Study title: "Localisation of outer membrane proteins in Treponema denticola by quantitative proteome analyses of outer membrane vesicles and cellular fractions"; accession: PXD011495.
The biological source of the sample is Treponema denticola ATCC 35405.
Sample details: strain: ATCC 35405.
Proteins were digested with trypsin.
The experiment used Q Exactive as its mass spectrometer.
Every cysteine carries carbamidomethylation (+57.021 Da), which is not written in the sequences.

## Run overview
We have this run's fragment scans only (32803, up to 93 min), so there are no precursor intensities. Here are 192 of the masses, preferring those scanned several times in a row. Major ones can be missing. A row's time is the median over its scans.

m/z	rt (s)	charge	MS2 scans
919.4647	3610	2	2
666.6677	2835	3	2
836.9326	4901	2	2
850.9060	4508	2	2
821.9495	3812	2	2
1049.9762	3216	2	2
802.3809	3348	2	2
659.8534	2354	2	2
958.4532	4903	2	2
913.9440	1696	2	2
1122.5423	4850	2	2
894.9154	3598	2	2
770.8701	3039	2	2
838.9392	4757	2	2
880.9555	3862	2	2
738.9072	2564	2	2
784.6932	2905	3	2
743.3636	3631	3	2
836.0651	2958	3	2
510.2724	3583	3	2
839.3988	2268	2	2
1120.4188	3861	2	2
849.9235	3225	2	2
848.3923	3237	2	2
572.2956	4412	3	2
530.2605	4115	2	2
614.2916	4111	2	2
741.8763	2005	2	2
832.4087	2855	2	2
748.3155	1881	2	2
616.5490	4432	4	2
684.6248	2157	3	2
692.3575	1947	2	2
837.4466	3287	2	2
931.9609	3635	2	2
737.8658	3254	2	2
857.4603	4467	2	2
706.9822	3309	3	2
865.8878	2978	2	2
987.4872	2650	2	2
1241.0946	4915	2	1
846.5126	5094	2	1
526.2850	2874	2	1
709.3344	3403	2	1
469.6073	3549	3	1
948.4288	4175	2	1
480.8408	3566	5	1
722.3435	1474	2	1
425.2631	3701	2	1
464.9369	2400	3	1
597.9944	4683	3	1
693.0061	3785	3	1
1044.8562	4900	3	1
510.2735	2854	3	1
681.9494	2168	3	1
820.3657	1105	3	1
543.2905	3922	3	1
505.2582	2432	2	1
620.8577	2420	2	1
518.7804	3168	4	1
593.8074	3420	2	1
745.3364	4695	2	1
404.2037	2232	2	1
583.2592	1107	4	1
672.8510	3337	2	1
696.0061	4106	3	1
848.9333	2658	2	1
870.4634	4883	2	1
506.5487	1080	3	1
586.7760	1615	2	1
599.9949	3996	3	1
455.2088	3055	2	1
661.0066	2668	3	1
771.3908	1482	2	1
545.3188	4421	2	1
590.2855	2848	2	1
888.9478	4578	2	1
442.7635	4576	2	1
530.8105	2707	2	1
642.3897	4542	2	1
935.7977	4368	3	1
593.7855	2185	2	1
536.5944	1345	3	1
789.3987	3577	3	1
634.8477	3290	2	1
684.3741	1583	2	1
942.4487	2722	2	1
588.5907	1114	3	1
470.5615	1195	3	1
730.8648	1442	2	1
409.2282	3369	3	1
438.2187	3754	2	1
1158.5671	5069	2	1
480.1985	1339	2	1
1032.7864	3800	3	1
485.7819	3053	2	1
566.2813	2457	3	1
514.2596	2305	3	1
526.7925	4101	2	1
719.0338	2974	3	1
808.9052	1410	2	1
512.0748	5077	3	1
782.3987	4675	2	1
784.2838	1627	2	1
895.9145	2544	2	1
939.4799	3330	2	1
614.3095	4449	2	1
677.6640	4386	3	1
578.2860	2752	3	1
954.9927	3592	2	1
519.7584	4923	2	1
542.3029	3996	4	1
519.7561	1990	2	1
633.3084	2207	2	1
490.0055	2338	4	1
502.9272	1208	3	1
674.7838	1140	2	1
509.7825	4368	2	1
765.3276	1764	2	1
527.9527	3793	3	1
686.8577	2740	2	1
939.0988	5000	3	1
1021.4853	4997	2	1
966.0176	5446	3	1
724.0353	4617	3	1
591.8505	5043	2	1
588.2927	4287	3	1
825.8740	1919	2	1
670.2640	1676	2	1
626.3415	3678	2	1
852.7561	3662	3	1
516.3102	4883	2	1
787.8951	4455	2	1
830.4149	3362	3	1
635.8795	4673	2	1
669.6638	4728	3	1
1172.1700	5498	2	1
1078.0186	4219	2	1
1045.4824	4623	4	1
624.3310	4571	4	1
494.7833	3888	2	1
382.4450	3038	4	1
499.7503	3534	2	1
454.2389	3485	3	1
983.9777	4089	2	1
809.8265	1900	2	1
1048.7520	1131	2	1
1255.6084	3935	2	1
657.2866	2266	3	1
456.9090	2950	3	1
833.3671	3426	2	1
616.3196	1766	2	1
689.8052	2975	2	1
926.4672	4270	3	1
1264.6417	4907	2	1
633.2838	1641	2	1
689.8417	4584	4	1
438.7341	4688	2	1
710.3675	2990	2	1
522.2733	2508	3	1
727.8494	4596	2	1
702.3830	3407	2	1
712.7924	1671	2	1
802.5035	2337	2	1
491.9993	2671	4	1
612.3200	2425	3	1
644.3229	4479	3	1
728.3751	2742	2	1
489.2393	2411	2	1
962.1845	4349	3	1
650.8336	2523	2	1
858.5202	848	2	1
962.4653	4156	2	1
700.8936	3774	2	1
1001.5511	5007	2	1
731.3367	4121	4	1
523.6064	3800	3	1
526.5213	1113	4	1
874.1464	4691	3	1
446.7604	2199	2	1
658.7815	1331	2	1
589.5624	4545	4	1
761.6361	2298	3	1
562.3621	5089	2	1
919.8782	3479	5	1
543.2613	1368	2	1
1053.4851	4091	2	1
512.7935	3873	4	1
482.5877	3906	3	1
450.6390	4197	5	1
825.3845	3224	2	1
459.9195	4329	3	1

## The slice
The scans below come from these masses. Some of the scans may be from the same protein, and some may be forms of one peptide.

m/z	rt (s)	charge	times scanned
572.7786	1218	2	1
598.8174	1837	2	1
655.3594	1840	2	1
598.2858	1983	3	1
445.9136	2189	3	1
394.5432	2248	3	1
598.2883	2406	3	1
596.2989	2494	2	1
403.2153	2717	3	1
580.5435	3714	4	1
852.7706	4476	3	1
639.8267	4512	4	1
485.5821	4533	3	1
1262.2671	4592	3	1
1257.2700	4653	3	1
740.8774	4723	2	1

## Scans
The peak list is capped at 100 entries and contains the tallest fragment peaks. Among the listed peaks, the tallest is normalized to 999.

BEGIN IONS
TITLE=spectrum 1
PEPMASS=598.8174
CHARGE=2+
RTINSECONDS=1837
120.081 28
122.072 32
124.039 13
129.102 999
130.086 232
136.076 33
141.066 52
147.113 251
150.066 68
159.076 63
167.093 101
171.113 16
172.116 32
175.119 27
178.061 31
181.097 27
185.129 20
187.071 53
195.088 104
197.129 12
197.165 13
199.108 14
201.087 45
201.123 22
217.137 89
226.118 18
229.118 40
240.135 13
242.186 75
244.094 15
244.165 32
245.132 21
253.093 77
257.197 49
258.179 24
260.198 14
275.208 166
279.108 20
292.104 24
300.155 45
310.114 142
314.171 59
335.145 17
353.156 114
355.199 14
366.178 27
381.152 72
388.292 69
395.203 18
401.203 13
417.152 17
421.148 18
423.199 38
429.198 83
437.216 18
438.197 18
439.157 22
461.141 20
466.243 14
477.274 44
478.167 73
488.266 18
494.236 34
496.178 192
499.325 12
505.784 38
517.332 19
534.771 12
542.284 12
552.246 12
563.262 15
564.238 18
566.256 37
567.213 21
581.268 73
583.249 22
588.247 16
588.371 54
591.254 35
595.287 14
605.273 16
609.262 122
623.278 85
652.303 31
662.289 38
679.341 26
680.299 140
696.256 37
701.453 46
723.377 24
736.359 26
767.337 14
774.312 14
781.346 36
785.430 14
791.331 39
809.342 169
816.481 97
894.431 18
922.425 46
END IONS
Sequences that fit:
  GEGHDIAEIKK - 99%
Source protein: Glycine reductase complex protein GrdC (grdC, Q73R51)
Labelled peaks: y1-H2O 129.102, y1-NH3 130.086, y1 147.113, a2 159.076, b2 187.071, b3 244.094, y2-H2O 257.197, y2-NH3 258.179, y2 275.208, internal-DIA 300.155, internal-GHD 310.114, internal-IAE 314.171, a4 353.156, internal-HDI 366.178, b4 381.152, y3 388.292, internal-GHDI 423.199, internal-DIAE 429.198, internal-HDIA 437.216, internal-EGHD 439.157, y8++ 477.274, b5-H2O 478.167, b5 496.178, y4-H2O 499.325, y9++ 505.784, y4 517.332, a6 581.268, y5 588.371, b6-H2O 591.254, b6 609.262, a7 652.303, b7-H2O 662.289, b7 680.299, y6 701.453, a8 781.346, b8-H2O 791.331, b8 809.342, y7 816.481, a9 894.431, b9 922.425

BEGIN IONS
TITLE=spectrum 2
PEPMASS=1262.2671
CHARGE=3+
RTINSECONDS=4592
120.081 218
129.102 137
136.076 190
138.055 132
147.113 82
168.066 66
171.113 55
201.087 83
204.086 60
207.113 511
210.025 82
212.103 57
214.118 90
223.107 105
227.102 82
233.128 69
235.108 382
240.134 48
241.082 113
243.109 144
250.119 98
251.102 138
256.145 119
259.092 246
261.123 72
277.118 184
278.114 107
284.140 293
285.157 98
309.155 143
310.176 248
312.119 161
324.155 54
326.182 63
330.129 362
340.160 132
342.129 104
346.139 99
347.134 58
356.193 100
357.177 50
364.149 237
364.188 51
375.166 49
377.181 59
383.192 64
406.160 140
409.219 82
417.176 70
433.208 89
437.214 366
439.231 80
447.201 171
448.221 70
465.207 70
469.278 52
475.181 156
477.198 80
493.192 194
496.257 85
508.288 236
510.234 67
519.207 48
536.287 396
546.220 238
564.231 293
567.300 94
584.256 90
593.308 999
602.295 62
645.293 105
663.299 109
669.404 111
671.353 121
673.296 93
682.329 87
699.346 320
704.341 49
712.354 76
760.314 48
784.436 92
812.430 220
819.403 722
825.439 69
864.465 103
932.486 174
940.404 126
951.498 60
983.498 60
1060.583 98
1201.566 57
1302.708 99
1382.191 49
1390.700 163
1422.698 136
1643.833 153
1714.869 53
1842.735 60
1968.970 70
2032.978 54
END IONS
Sequences that fit:
  SFEEAVNYPPNQVYIGNM[+15.9949]APEDLEKLPEPWYK isolated at M+1 - 98%
Source protein: Glycine reductase complex protein GrdC (grdC, Q73R51)
Labelled peaks: imm F 120.081, y1-H2O 129.102, imm Y 136.076, y1 147.113, internal-AV 171.113, internal-EA 201.087, a2 207.113, internal-PN 212.103, internal-VN 214.118, internal-PE 227.102, internal-YP-CO 233.128, b2 235.108, internal-EE-H2O 241.082, internal-NQ 243.109, internal-NY-CO 250.119, internal-PW-CO 256.145, internal-EE 259.092, internal-YP 261.123, internal-FE 277.118, internal-NY 278.114, internal-PW 284.140, internal-AVN 285.157, internal-PPN 309.155, y2 310.176, internal-EEA-H2O 312.119, internal-PEP 324.155, internal-EEA 330.129, internal-PNQ 340.160, internal-PED 342.129, b3-H2O 346.139, b3 364.149, internal-NYP 375.166, internal-VNY 377.181, internal-FEE 406.160, internal-PPNQ 437.214, internal-PNQV 439.231, internal-PWY 447.201, internal-AVNY 448.221, b4-H2O 475.181, internal-FEEA 477.198, b4 493.192, y3 496.257, internal-PEPW 510.234, b5-H2O 546.220, b5 564.231, internal-PEDLE 584.256, y4 593.308, internal-PNQVY 602.295, b6-H2O 645.293, b6 663.299, internal-PEPWY 673.296, internal-PPNQVY 699.346, y5-H2O 704.341, internal-PEDLEK 712.354, b7-NH3 760.314, y6 819.403, y7 932.486, b8 940.404, y8 1060.583, y10 1302.708, y24-CH4SO++ 1390.700, y24++ 1422.698, y13 1643.833, y14 1714.869, y17-CH4SO 1968.970, y17 2032.978

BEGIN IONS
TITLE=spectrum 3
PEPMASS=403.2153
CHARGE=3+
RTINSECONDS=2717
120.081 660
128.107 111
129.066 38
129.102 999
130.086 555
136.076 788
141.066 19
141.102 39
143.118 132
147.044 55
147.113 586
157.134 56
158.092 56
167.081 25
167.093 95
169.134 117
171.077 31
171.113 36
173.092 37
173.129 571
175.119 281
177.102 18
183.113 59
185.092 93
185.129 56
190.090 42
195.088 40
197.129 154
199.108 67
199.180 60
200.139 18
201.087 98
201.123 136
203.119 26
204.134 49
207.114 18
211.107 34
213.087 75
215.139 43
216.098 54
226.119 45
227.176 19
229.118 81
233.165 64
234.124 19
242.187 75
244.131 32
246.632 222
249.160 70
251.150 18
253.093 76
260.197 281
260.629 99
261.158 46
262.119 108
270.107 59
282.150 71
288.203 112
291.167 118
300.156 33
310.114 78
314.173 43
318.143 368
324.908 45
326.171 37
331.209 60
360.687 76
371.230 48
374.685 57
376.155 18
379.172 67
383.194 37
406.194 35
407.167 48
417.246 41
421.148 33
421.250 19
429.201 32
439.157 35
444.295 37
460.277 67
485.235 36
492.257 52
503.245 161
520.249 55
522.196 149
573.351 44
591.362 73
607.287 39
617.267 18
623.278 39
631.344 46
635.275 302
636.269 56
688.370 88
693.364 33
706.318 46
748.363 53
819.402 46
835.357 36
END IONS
Sequences that fit:
  [+26.0157]-LGEGHDIAEIK - 90%
Source protein: Glycine reductase complex protein GrdC (grdC, Q73R51)
Labelled peaks: y1-H2O 129.102, y1-NH3 130.086, y1 147.113, a2 169.134, b2 197.129, y2-H2O 242.187, y2 260.197, b5++ 260.629, internal-DIA 300.156, internal-GHD 310.114, internal-IAE 314.173, b6++ 318.143, b3 326.171, y3-H2O 371.230, b7++ 374.685, b4 383.194, internal-DIAE 429.201, internal-EGHD 439.157, y4 460.277, a5 492.257, b5 520.249, a6 607.287, b6-H2O 617.267, b6 635.275, b7 748.363, b8 819.402

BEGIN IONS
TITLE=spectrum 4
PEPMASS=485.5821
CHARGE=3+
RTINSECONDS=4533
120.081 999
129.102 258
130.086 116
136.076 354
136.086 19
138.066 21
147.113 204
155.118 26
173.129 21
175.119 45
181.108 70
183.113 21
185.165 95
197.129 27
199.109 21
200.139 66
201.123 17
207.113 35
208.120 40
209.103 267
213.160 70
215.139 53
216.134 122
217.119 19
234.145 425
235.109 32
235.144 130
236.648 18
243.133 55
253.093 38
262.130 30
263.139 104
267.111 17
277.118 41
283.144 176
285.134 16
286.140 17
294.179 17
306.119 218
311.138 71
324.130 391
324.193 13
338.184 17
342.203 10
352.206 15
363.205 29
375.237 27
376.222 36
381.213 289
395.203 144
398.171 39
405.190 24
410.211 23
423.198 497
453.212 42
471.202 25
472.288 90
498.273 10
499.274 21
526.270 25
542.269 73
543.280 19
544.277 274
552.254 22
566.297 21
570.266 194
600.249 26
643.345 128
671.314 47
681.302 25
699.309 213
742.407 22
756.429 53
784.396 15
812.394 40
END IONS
Sequences that fit:
  HADVFELVYFSK - 99%
Source protein: Glycine reductase complex protein GrdC (grdC, Q73R51)
Labelled peaks: imm F 120.081, y1-H2O 129.102, y1-NH3 130.086, imm Y 136.076, y1 147.113, a2 181.108, internal-LV-CO 185.165, internal-FS-CO 207.113, b2 209.103, internal-LV 213.160, internal-EL-CO 215.139, y2-H2O 216.134, y2-NH3 217.119, y2 234.145, internal-FS 235.109, internal-VY-CO 235.144, internal-EL 243.133, internal-VY 263.139, internal-FE 277.118, internal-YF-CO 283.144, internal-ADV 286.140, b3-H2O 306.119, internal-YF 311.138, b3 324.130, internal-ELV-H2O 324.193, internal-ELV 342.203, y3-H2O 363.205, internal-LVY 376.222, y3 381.213, a4 395.203, internal-YFS 398.171, b4-H2O 405.190, b4 423.198, y4-H2O 526.270, a5 542.269, y4 544.277, b5-H2O 552.254, b5 570.266, y5 643.345, a6 671.314, b6-H2O 681.302, b6 699.309, y6 756.429, a7 784.396, b7 812.394

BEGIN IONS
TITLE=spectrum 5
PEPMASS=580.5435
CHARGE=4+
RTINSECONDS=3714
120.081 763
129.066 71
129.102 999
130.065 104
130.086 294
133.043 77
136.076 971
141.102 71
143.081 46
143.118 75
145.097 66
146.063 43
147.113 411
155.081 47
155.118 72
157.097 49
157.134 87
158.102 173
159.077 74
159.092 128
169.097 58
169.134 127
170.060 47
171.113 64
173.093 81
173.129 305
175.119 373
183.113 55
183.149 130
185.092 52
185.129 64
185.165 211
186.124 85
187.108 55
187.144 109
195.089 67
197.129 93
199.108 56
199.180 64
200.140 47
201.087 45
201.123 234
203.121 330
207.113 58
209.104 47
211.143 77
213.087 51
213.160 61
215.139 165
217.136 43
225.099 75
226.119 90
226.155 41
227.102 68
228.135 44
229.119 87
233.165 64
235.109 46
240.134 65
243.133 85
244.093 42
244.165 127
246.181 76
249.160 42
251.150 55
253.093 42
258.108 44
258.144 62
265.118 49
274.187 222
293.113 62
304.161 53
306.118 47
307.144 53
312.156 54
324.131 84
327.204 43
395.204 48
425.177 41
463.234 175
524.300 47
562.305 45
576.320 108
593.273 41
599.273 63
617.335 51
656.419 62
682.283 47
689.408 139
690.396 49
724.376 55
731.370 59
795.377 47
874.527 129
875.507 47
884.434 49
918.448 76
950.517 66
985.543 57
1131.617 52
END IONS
Sequences that fit:
  MVDAHTAEGLYEQGKLIGCVK - 90%
Source protein: Glycine reductase complex protein GrdC (grdC, Q73R51)
Labelled peaks: y1-H2O 129.102, y1-NH3 130.086, imm C(cam) 133.043, imm Y 136.076, y1 147.113, a2 203.121, y2 246.181, internal-AEG 258.108, internal-DAH 324.131, internal-DAHT 425.177, y4 463.234, y5 576.320, y6 689.408, y13-NH3++ 724.376, y8 874.527, y9-NH3 985.543, y10 1131.617

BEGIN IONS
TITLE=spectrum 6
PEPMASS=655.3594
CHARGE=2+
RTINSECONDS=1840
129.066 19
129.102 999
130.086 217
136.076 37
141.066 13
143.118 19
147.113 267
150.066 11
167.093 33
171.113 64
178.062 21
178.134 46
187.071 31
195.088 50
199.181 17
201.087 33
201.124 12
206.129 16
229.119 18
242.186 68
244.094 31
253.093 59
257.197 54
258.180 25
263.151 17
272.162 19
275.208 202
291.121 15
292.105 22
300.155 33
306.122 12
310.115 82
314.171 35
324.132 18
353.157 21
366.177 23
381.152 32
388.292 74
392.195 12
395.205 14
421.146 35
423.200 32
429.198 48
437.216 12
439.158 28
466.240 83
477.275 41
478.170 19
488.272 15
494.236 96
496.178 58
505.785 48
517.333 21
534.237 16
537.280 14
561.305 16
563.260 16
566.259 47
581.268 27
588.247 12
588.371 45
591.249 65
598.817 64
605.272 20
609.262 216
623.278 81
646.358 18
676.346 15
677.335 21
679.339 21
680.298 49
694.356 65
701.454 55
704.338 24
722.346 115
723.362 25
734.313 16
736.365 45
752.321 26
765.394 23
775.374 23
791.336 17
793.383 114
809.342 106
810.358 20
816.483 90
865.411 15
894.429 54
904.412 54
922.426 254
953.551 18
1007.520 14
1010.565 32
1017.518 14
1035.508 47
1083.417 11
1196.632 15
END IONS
Relative to scan 1, this peptide measures about 113.08 Da heavier. Recurring here: that scan's y2, y3, y4, y5, y6, y7, y8++ and y9++. Moved by the same mass: scan 1's b2 to 300.155 (b3 here), b4 to 494.236 (b5 here), b5 to 609.262 (b6 here), b6 to 722.346 (b7 here), b7 to 793.383 (b8 here).
Sequences that fit:
  LGEGHDIAEIKK - 99%
Source protein: Glycine reductase complex protein GrdC (grdC, Q73R51)
Labelled peaks: y1-H2O 129.102, y1-NH3 130.086, a2 143.118, y1 147.113, internal-GH-CO 167.093, b2 171.113, internal-GE 187.071, internal-GH 195.088, internal-AE 201.087, internal-DI-CO 201.124, internal-DI 229.119, internal-IK 242.186, internal-GEG 244.094, internal-HD 253.093, y2-H2O 257.197, y2-NH3 258.180, a3 272.162, y2 275.208, b3 300.155, internal-EGH-H2O 306.122, internal-GHD 310.115, internal-IAE 314.171, internal-EGH 324.132, internal-HDI 366.177, internal-GEGH 381.152, y3 388.292, internal-GHDI 423.200, internal-DIAE 429.198, internal-HDIA 437.216, internal-EGHD 439.158, a5 466.240, y8++ 477.275, b5 494.236, y9++ 505.785, y4 517.333, y10-H2O++ 561.305, a6 581.268, y5 588.371, b6-H2O 591.249, y11++ 598.817, b6 609.262, prec-H2O++ 646.358, a7 694.356, y6 701.454, b7-H2O 704.338, b7 722.346, a8 765.394, b8-H2O 775.374, b8 793.383, y7 816.483, a9 894.429, b9-H2O 904.412, b9 922.426, a10 1007.520, y9 1010.565, b10 1035.508, y11 1196.632

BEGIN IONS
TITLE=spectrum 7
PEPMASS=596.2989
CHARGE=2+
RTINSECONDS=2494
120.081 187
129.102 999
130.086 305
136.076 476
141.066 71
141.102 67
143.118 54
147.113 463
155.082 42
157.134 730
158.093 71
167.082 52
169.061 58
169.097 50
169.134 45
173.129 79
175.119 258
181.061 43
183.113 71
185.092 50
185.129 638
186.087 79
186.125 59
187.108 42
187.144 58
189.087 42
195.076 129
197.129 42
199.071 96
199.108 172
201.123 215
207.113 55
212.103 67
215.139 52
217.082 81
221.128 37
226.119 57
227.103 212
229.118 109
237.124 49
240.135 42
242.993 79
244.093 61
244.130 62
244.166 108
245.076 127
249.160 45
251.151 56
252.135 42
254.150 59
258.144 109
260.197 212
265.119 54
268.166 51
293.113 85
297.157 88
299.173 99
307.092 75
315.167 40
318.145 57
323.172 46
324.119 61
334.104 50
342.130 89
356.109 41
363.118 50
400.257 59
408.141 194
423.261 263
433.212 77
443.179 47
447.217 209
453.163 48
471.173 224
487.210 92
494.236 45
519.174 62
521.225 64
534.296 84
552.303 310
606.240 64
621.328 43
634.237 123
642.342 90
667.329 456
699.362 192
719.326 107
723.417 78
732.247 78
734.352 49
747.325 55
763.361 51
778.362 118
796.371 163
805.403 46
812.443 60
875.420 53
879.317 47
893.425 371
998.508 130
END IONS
Sequences that fit:
  LANPEDEYLK - 99%
Source protein: Glycine reductase complex protein GrdC (grdC, Q73R51)
Labelled peaks: y1-H2O 129.102, y1-NH3 130.086, imm Y 136.076, y1 147.113, a2 157.134, b2 185.129, y2 260.197, b3 299.173, internal-PED-H2O 324.119, internal-PED 342.130, internal-DEY 408.141, y3 423.261, y7++ 447.217, internal-PEDE 471.173, internal-DEYL 521.225, y4-H2O 534.296, y4 552.303, internal-PEDEY 634.237, y5 667.329, internal-PEDEYL 747.325, y6-H2O 778.362, y6 796.371, y7-H2O 875.420, y7 893.425

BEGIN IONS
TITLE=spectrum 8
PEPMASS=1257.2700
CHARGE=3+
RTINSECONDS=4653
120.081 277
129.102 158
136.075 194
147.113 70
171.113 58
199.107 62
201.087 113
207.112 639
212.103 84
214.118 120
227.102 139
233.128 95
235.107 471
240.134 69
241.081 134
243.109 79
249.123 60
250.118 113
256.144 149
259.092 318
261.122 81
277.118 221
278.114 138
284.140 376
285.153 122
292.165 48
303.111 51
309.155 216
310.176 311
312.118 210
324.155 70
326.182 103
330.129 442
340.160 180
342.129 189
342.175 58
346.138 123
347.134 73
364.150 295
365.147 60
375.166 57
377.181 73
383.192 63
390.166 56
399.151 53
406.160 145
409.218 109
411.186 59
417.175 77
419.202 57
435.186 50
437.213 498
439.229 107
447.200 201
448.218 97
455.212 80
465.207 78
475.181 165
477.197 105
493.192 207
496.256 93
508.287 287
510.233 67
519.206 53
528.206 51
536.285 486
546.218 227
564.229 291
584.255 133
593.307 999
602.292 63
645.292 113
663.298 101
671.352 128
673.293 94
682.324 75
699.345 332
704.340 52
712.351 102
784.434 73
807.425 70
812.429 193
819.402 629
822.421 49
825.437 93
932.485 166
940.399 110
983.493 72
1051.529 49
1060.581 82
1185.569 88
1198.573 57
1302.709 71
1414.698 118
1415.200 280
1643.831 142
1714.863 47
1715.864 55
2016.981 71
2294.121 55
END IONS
Sequences that fit:
  SFEEAVNYPPNQVYIGNMAPEDLEKLPEPWYK isolated at M+2 - 80%
  SFEEAVNYPPN[+0.9840]QVYIGNMAPEDLEKLPEPWYK isolated at M+1 - 10%
A deamidated peptide is hard to tell from a heavier isotope of the unmodified one.
Source protein: Glycine reductase complex protein GrdC (grdC, Q73R51)
Labelled peaks, taking the likeliest candidate: imm F 120.081, y1-H2O 129.102, imm Y 136.075, y1 147.113, a2 207.112, b2 235.107, internal-AVN 285.153, y2-H2O 292.165, internal-GNM 303.111, internal-PPN 309.155, y2 310.176, internal-EEA-H2O 312.118, internal-PEP 324.155, internal-EEA 330.129, internal-PNQ 340.160, internal-PED 342.129, internal-NQV 342.175, b3-H2O 346.138, b3 364.150, internal-NYP 375.166, internal-VNY 377.181, internal-FEE 406.160, internal-PPNQ 437.213, internal-PNQV 439.229, internal-PWY 447.200, internal-AVNY 448.218, internal-PEDL 455.212, b4-H2O 475.181, internal-FEEA 477.197, b4 493.192, y3 496.256, internal-PEPW 510.233, internal-PPNQV 536.285, b5-H2O 546.218, b5 564.229, internal-PEDLE 584.255, y4 593.307, internal-PNQVY 602.292, b6-H2O 645.292, b6 663.298, internal-PEPWY 673.293, internal-PPNQVY 699.345, y5-H2O 704.340, internal-PEDLEK 712.351, y6 819.402, y13++ 822.421, y7 932.485, b8 940.399, y8 1060.581, y10 1302.709, y24++ 1414.698, y24++ isotope 1415.200, y13 1643.831, y14 1714.863, y14 isotope 1715.864, y17 2016.981

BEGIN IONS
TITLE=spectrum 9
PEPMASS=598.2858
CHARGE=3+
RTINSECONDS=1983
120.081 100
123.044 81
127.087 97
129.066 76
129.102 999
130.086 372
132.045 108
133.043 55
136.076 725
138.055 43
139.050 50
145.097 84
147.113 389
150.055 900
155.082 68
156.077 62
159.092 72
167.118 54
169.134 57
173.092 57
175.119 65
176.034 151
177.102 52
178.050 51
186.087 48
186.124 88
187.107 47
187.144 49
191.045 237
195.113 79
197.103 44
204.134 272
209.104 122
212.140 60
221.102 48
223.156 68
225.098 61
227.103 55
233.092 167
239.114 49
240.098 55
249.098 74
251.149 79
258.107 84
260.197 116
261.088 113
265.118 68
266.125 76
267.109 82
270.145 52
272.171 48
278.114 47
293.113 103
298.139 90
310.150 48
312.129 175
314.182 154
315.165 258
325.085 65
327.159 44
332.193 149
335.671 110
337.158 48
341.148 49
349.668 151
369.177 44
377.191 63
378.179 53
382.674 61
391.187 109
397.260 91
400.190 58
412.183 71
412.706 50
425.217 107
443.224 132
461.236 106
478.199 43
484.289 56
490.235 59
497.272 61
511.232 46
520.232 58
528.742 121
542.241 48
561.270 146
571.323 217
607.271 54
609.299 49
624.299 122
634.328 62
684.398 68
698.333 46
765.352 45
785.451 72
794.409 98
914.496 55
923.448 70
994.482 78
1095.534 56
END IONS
Sequences that fit:
  KM[+15.9949]VDAHTAEGLYEQGK - 90%
Source protein: Glycine reductase complex protein GrdC (grdC, Q73R51)
Labelled peaks: y1-H2O 129.102, y1-NH3 130.086, imm Y 136.076, y1 147.113, y2-H2O 186.124, y2-NH3 187.107, y2 204.134, b2-CH4SO 212.140, internal-AEG-H2O 240.098, internal-AEG 258.107, internal-AHT 310.150, y3-H2O 314.182, y3-NH3 315.165, y3 332.193, b6++ 349.668, b7-H2O++ 391.187, b7++ 400.190, y4-H2O 443.224, y4 461.236, b4 490.235, b5-CH4SO 497.272, b10-NH3++ 520.232, b10++ 528.742, b5 561.270, y5-NH3 607.271, y5 624.299, b6-CH4SO 634.328, b6 698.333, y7 794.409, y8 923.448, y9 994.482, y10 1095.534

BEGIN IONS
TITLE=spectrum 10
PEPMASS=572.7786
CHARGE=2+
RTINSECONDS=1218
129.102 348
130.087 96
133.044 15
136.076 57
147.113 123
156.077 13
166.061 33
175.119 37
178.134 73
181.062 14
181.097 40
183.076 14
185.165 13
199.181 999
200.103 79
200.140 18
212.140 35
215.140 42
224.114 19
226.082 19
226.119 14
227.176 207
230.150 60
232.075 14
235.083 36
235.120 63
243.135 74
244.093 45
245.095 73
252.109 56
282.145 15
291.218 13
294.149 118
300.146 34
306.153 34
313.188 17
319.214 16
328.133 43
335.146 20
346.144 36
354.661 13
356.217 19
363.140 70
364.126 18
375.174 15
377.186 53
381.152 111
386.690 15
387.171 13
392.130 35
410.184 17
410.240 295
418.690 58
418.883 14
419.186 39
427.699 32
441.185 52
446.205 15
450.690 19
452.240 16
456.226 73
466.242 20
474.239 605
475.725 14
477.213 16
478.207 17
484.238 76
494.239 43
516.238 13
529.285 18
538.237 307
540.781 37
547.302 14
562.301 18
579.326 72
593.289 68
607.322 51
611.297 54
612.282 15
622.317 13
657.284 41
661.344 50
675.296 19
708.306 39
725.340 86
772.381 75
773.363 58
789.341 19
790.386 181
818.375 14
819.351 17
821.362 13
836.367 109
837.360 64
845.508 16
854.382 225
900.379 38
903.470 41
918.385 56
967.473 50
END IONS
Sequences that fit:
  LIENHPM[+15.9949]M[+15.9949]K - 99%
Source protein: Glycine reductase complex protein GrdC (grdC, Q73R51)
Labelled peaks: y1-H2O 129.102, y1-NH3 130.087, y1 147.113, a2 199.181, b2 227.176, y2-CH4SO 230.150, y2 294.149, b3 356.217, internal-ENH-H2O 363.140, y3-CH4SO 377.186, internal-ENH 381.152, internal-PM[+15.9949]M[+15.9949] 392.130, y3 441.185, y7-H2O++ 450.690, y4-CH4SO 474.239, internal-ENHP 478.207, y8-CH4SO++ 484.238, internal-IENH 494.239, y8++ 516.238, y4 538.237, prec-CH4SO++ 540.781, a5 579.326, b5 607.322, y5-CH4SO 611.297, y5 675.296, y6-CH4SO 725.340, y6 789.341, y7-CH4SO 854.382, y7-H2O 900.379, y7 918.385, y8-CH4SO 967.473

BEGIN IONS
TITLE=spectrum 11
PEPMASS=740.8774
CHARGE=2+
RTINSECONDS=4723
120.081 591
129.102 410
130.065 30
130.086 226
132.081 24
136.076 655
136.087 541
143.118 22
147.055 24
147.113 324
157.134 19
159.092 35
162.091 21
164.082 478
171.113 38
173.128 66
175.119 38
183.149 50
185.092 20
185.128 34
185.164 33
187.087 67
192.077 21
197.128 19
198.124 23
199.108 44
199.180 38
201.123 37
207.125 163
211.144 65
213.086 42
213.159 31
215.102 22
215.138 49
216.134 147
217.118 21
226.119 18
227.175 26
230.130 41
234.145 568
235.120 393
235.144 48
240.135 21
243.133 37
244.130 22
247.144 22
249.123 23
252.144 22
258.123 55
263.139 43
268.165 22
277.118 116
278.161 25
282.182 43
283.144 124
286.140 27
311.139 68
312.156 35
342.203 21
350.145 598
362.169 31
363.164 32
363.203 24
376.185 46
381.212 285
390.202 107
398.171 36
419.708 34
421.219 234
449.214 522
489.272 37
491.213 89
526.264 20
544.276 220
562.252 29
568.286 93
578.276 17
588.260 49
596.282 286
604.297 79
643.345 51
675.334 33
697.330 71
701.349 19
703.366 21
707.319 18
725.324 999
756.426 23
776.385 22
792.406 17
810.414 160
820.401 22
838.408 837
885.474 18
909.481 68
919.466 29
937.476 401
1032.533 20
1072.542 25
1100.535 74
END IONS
Compared with scan 4, this peptide measures about 26.02 Da heavier. Recurring here: that scan's y1, y2, y3, y4, y5 and y6. Moved by the same mass: that scan's b2 to 235.120, b3 to 350.145, b4 to 449.214, b5 to 596.282, b6 to 725.324.
Sequences that fit:
  [+26.0157]-HADVFELVYFSK - 90%
Source protein: Glycine reductase complex protein GrdC (grdC, Q73R51)
Labelled peaks: imm F 120.081, y1-H2O 129.102, y1-NH3 130.086, imm Y 136.076, a1 136.087, y1 147.113, b1 164.082, internal-LV-CO 185.164, a2 207.125, internal-LV 213.159, internal-DV 215.102, internal-EL-CO 215.138, y2-H2O 216.134, y2-NH3 217.118, y2 234.145, b2 235.120, internal-VY-CO 235.144, internal-EL 243.133, internal-VF 247.144, internal-FE-CO 249.123, internal-VY 263.139, internal-FE 277.118, internal-YF-CO 283.144, internal-ADV 286.140, internal-YF 311.139, internal-ELV 342.203, b3 350.145, internal-DVF 362.169, b6++ 363.164, y3-H2O 363.203, internal-VFE 376.185, y3 381.212, internal-FEL 390.202, internal-YFS 398.171, b7++ 419.708, a4 421.219, b4 449.214, internal-VFEL 489.272, internal-DVFE 491.213, y4-H2O 526.264, y4 544.276, a5 568.286, b5-H2O 578.276, b5 596.282, y5 643.345, a6 697.330, b6-H2O 707.319, b6 725.324, y6 756.426, a7 810.414, b7-H2O 820.401, b7 838.408, y7 885.474, a8 909.481, b8-H2O 919.466, b8 937.476, y8 1032.533, a9 1072.542, b9 1100.535

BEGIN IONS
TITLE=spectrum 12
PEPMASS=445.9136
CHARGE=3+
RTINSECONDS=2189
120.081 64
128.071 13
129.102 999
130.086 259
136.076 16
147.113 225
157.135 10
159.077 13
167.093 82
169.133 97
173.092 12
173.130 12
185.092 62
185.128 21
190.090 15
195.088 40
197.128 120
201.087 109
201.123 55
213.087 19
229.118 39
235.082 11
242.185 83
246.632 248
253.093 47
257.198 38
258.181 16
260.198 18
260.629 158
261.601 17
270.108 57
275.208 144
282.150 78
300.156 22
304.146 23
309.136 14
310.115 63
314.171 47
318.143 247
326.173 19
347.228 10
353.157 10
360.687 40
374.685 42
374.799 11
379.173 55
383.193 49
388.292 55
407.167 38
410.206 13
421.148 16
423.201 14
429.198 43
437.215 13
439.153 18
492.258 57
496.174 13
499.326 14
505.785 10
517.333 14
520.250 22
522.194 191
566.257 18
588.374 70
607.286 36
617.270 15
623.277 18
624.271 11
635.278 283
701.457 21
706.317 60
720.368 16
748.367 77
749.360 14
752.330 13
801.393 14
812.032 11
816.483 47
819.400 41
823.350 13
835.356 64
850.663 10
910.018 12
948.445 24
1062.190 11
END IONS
Against scan 6, this peptide measures about 26.01 Da heavier. Shared peaks include scan 6's y1, y2, y3, y4, y5, y6, y7 and y9++. Moved by the same mass: that scan's b2 to 197.128, b3 to 326.173, b5 to 520.250, b6 to 635.278, b7 to 748.367.
Sequences that fit:
  [+26.0157]-LGEGHDIAEIKK - 85%
Source protein: Glycine reductase complex protein GrdC (grdC, Q73R51)
Labelled peaks: y1-H2O 129.102, y1-NH3 130.086, y1 147.113, a2 169.133, b2 197.128, y2-H2O 257.198, y2-NH3 258.181, b5++ 260.629, y2 275.208, internal-DIA 300.156, b6-H2O++ 309.136, internal-GHD 310.115, internal-IAE 314.171, b6++ 318.143, b3 326.173, b7++ 374.685, b4 383.193, y3 388.292, b8++ 410.206, internal-GHDI 423.201, internal-DIAE 429.198, internal-HDIA 437.215, a5 492.258, y4-H2O 499.326, y9++ 505.785, y4 517.333, b5 520.250, y5 588.374, a6 607.286, b6-H2O 617.270, b6 635.278, y6 701.457, a7 720.368, b7 748.367, b8-H2O 801.393, y7 816.483, b8 819.400, b9 948.445

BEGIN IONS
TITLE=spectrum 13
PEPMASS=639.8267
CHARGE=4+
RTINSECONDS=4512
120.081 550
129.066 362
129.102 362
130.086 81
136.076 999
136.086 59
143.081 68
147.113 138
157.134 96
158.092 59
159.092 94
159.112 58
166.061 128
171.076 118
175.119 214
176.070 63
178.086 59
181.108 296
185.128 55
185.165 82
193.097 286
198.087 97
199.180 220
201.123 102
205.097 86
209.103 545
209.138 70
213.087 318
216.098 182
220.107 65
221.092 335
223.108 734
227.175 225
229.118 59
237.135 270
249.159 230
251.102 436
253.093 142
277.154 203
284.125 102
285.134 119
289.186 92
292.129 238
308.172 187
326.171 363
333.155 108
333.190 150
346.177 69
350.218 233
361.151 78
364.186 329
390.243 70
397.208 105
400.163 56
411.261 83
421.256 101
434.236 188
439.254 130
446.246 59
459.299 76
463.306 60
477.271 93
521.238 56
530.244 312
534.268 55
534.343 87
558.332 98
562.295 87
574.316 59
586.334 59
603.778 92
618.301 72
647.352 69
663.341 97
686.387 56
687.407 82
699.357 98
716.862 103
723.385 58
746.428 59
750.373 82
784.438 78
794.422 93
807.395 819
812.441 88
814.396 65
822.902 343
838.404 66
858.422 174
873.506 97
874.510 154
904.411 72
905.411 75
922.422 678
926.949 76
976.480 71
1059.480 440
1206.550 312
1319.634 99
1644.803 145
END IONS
Sequences that fit:
  GASYILVHAPDLLFHN[+0.9840]GSTQTGTR - 99%
Source protein: Glycine reductase complex protein GrdC (grdC, Q73R51)
Labelled peaks: imm F 120.081, b2 129.066, imm Y 136.076, y1-NH3 158.092, y1 175.119, internal-HA-CO 181.108, b3-H2O 198.087, internal-IL-CO 199.180, internal-DL-CO 201.123, internal-HA 209.103, internal-VH-CO 209.138, internal-PD 213.087, b3 216.098, internal-SY-CO 223.108, internal-IL 227.175, internal-DL 229.118, internal-VH 237.135, internal-YI-CO 249.159, internal-SY 251.102, internal-HN[+0.9840] 253.093, internal-YI 277.154, internal-APD 284.125, internal-FH 285.134, internal-VHA 308.172, internal-PDL 326.171, y3 333.190, internal-SYI-H2O 346.177, internal-LVH 350.218, b4-H2O 361.151, internal-SYI 364.186, internal-APDL 397.208, internal-FHN[+0.9840] 400.163, internal-LVHA 421.256, y4 434.236, internal-PDLL 439.254, internal-ILVH 463.306, internal-SYIL 477.271, y10-H2O++ 521.238, y10++ 530.244, y5 562.295, y11++ 603.778, y17+++ 618.301, y6 663.341, b7-H2O 686.387, y13++ 716.862, internal-PDLLFH 723.385, y7 750.373, y8 807.395, y15-NH3++ 814.396, y15++ 822.902, y16++ 858.422, y9-H2O 904.411, y9-H2O isotope 905.411, y9 922.422, y17++ 926.949, y18++ 976.480, y10 1059.480, y11 1206.550, y12 1319.634, y15 1644.803

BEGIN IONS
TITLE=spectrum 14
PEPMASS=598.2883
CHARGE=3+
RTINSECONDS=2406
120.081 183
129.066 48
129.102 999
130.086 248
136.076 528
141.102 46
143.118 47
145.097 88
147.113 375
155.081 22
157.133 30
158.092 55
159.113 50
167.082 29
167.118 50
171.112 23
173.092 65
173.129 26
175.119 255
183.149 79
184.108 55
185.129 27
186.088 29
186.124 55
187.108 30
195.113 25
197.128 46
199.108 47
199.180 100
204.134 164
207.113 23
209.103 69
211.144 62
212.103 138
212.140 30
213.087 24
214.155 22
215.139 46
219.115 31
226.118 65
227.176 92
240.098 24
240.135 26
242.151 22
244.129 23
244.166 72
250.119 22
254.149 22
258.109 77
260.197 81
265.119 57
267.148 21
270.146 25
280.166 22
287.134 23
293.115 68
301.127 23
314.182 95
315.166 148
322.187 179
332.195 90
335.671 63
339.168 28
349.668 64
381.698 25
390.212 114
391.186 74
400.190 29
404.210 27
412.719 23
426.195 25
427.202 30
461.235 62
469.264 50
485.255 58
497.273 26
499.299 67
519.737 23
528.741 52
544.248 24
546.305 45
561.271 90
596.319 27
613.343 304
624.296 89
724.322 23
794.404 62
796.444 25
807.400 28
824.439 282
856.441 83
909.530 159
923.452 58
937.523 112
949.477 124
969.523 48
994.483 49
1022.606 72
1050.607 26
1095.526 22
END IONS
Same precursor as scan 9, but 7 min later. The peaks in common include scan 9's y2, y3, y4, y5, y7, y8, y9 and y10.
Sequences that fit:
  KM[+15.9949]VDAHTAEGLYEQGK - 99%
Source protein: Glycine reductase complex protein GrdC (grdC, Q73R51)
Labelled peaks: y1-H2O 129.102, y1-NH3 130.086, imm Y 136.076, y1 147.113, y2-H2O 186.124, y2-NH3 187.108, y2 204.134, b2-CH4SO 212.140, internal-AEG-H2O 240.098, internal-AEG 258.109, y3-H2O 314.182, y3-NH3 315.166, y3 332.195, b6++ 349.668, b7-H2O++ 391.186, b7++ 400.190, b8-NH3++ 427.202, y4 461.235, b5-CH4SO 497.273, b10-H2O++ 519.737, b10++ 528.741, b5-NH3 544.248, b5 561.271, y5 624.296, y7 794.404, y8 923.452, y9 994.483, y10 1095.526

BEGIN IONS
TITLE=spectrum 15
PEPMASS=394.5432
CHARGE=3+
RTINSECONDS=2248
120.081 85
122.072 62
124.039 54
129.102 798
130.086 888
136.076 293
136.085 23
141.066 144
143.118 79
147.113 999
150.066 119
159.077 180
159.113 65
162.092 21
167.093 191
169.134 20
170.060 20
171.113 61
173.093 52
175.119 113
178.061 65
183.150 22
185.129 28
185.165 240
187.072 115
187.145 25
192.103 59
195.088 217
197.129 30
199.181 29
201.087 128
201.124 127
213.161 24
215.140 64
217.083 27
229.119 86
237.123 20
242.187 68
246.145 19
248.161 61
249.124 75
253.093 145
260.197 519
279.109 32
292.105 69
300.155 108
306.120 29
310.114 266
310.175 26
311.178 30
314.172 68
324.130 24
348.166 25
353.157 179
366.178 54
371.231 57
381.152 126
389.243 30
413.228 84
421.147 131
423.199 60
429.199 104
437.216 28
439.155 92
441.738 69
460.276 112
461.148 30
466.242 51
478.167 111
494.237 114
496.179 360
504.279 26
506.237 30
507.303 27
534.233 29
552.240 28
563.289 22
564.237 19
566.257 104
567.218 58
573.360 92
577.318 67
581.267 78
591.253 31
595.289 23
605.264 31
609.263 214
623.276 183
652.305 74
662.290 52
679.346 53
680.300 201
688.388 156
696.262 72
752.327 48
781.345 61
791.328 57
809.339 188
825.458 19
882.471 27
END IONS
Compared with scan 3, this peptide measures about 26.02 Da lighter. The peaks in common include that scan's y1, y2 and y4. Shifted by that mass: that scan's b2 to 171.113, b3 to 300.155, b5 to 494.237, b6 to 609.263.
Sequences that fit:
  LGEGHDIAEIK - 99%
Source protein: Glycine reductase complex protein GrdC (grdC, Q73R51)
Labelled peaks: y1-H2O 129.102, y1-NH3 130.086, a2 143.118, y1 147.113, b2 171.113, y2-H2O 242.187, y2 260.197, b3 300.155, internal-EGH-H2O 306.120, internal-GHD 310.114, internal-IAE 314.172, internal-EGH 324.130, internal-HDI 366.178, y3-H2O 371.231, internal-GEGH 381.152, y3 389.243, y7++ 413.228, internal-GHDI 423.199, internal-DIAE 429.199, internal-HDIA 437.216, internal-EGHD 439.155, y8++ 441.738, y4 460.276, a5 466.242, b5 494.237, y5 573.360, a6 581.267, b6-H2O 591.253, b6 609.263, y6 688.388, y8 882.471

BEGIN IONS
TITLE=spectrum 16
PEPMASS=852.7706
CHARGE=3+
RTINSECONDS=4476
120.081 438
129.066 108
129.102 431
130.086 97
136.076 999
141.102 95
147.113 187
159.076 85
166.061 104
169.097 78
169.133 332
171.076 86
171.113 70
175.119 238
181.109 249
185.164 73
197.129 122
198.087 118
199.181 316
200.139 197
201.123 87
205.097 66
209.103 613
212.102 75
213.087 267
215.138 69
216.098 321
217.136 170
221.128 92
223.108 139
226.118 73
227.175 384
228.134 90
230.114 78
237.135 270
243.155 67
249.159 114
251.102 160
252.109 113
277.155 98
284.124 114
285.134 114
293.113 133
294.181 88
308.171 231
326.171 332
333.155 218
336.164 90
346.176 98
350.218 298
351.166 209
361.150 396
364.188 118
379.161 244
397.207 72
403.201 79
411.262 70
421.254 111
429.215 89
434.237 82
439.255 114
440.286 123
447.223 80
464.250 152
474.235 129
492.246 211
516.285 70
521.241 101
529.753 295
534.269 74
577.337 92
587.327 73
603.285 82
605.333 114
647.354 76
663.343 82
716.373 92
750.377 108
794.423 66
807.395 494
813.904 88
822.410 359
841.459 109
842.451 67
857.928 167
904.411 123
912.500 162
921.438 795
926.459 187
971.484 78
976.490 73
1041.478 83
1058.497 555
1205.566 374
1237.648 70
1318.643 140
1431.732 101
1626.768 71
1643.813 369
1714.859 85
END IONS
Sequences that fit:
  GASYILVHAPDLLFHNGSTQTGTR isolated at M+1 - 99%
Source protein: Glycine reductase complex protein GrdC (grdC, Q73R51)
Labelled peaks: imm F 120.081, b2 129.066, imm Y 136.076, internal-AP-CO 141.102, internal-AS 159.076, internal-AP 169.097, y1 175.119, internal-HA-CO 181.109, b3-H2O 198.087, internal-IL-CO 199.181, internal-HA 209.103, internal-TQ-H2O 212.102, internal-PD 213.087, b3 216.098, internal-SY-CO 223.108, internal-IL 227.175, internal-TQ 230.114, internal-VH 237.135, internal-YI-CO 249.159, internal-SY 251.102, internal-HN 252.109, internal-YI 277.155, internal-APD 284.124, internal-FH 285.134, internal-VHA 308.171, internal-PDL 326.171, internal-SYI-H2O 346.176, internal-LVH 350.218, a4 351.166, b4-H2O 361.150, internal-SYI 364.188, b4 379.161, internal-APDL 397.207, internal-LVHA 421.254, y4 434.237, internal-PDLL 439.255, a5 464.250, b5-H2O 474.235, b5 492.246, y10-NH3++ 521.241, y10++ 529.753, a6 577.337, y11++ 603.285, b6 605.333, y6 663.343, y13++ 716.373, y7 750.377, y8 807.395, y15-NH3++ 813.904, y15++ 822.410, b8 841.459, y16++ 857.928, y9-NH3 904.411, b9 912.500, y9 921.438, y17++ 926.459, y10-NH3 1041.478, y10 1058.497, y11 1205.566, b12 1237.648, y12 1318.643, y13 1431.732, y15 1643.813, y16 1714.859

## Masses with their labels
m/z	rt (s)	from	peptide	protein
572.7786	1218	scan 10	LIENHPM[+15.9949]M[+15.9949]K	grdC
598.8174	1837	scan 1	GEGHDIAEIKK	grdC
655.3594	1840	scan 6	LGEGHDIAEIKK	grdC
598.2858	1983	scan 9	KM[+15.9949]VDAHTAEGLYEQGK	grdC
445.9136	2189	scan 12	[+26.0157]-LGEGHDIAEIKK	grdC
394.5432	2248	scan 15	LGEGHDIAEIK	grdC
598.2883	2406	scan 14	KM[+15.9949]VDAHTAEGLYEQGK	grdC
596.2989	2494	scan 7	LANPEDEYLK	grdC
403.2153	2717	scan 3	[+26.0157]-LGEGHDIAEIK	grdC
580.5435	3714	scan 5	MVDAHTAEGLYEQGKLIGCVK	grdC
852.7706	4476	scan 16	GASYILVHAPDLLFHNGSTQTGTR isolated at M+1	grdC
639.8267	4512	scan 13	GASYILVHAPDLLFHN[+0.9840]GSTQTGTR	grdC
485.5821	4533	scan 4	HADVFELVYFSK	grdC
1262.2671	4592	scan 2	SFEEAVNYPPNQVYIGNM[+15.9949]APEDLEKLPEPWYK isolated at M+1	grdC
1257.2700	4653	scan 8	SFEEAVNYPPNQVYIGNMAPEDLEKLPEPWYK isolated at M+2 (uncertain)	grdC
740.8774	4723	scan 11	[+26.0157]-HADVFELVYFSK	grdC

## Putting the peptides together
- Scans 1, 2, 3, 4, 5, 6, 7, 8, 9, 10, 11, 12, 13, 14, 15 and 16: 10 peptides of Glycine reductase complex protein GrdC (grdC, Q73R51). These scans cover residues 8-41, 49-80, 106-117, 126-134 and 140-172 of its 512 residues.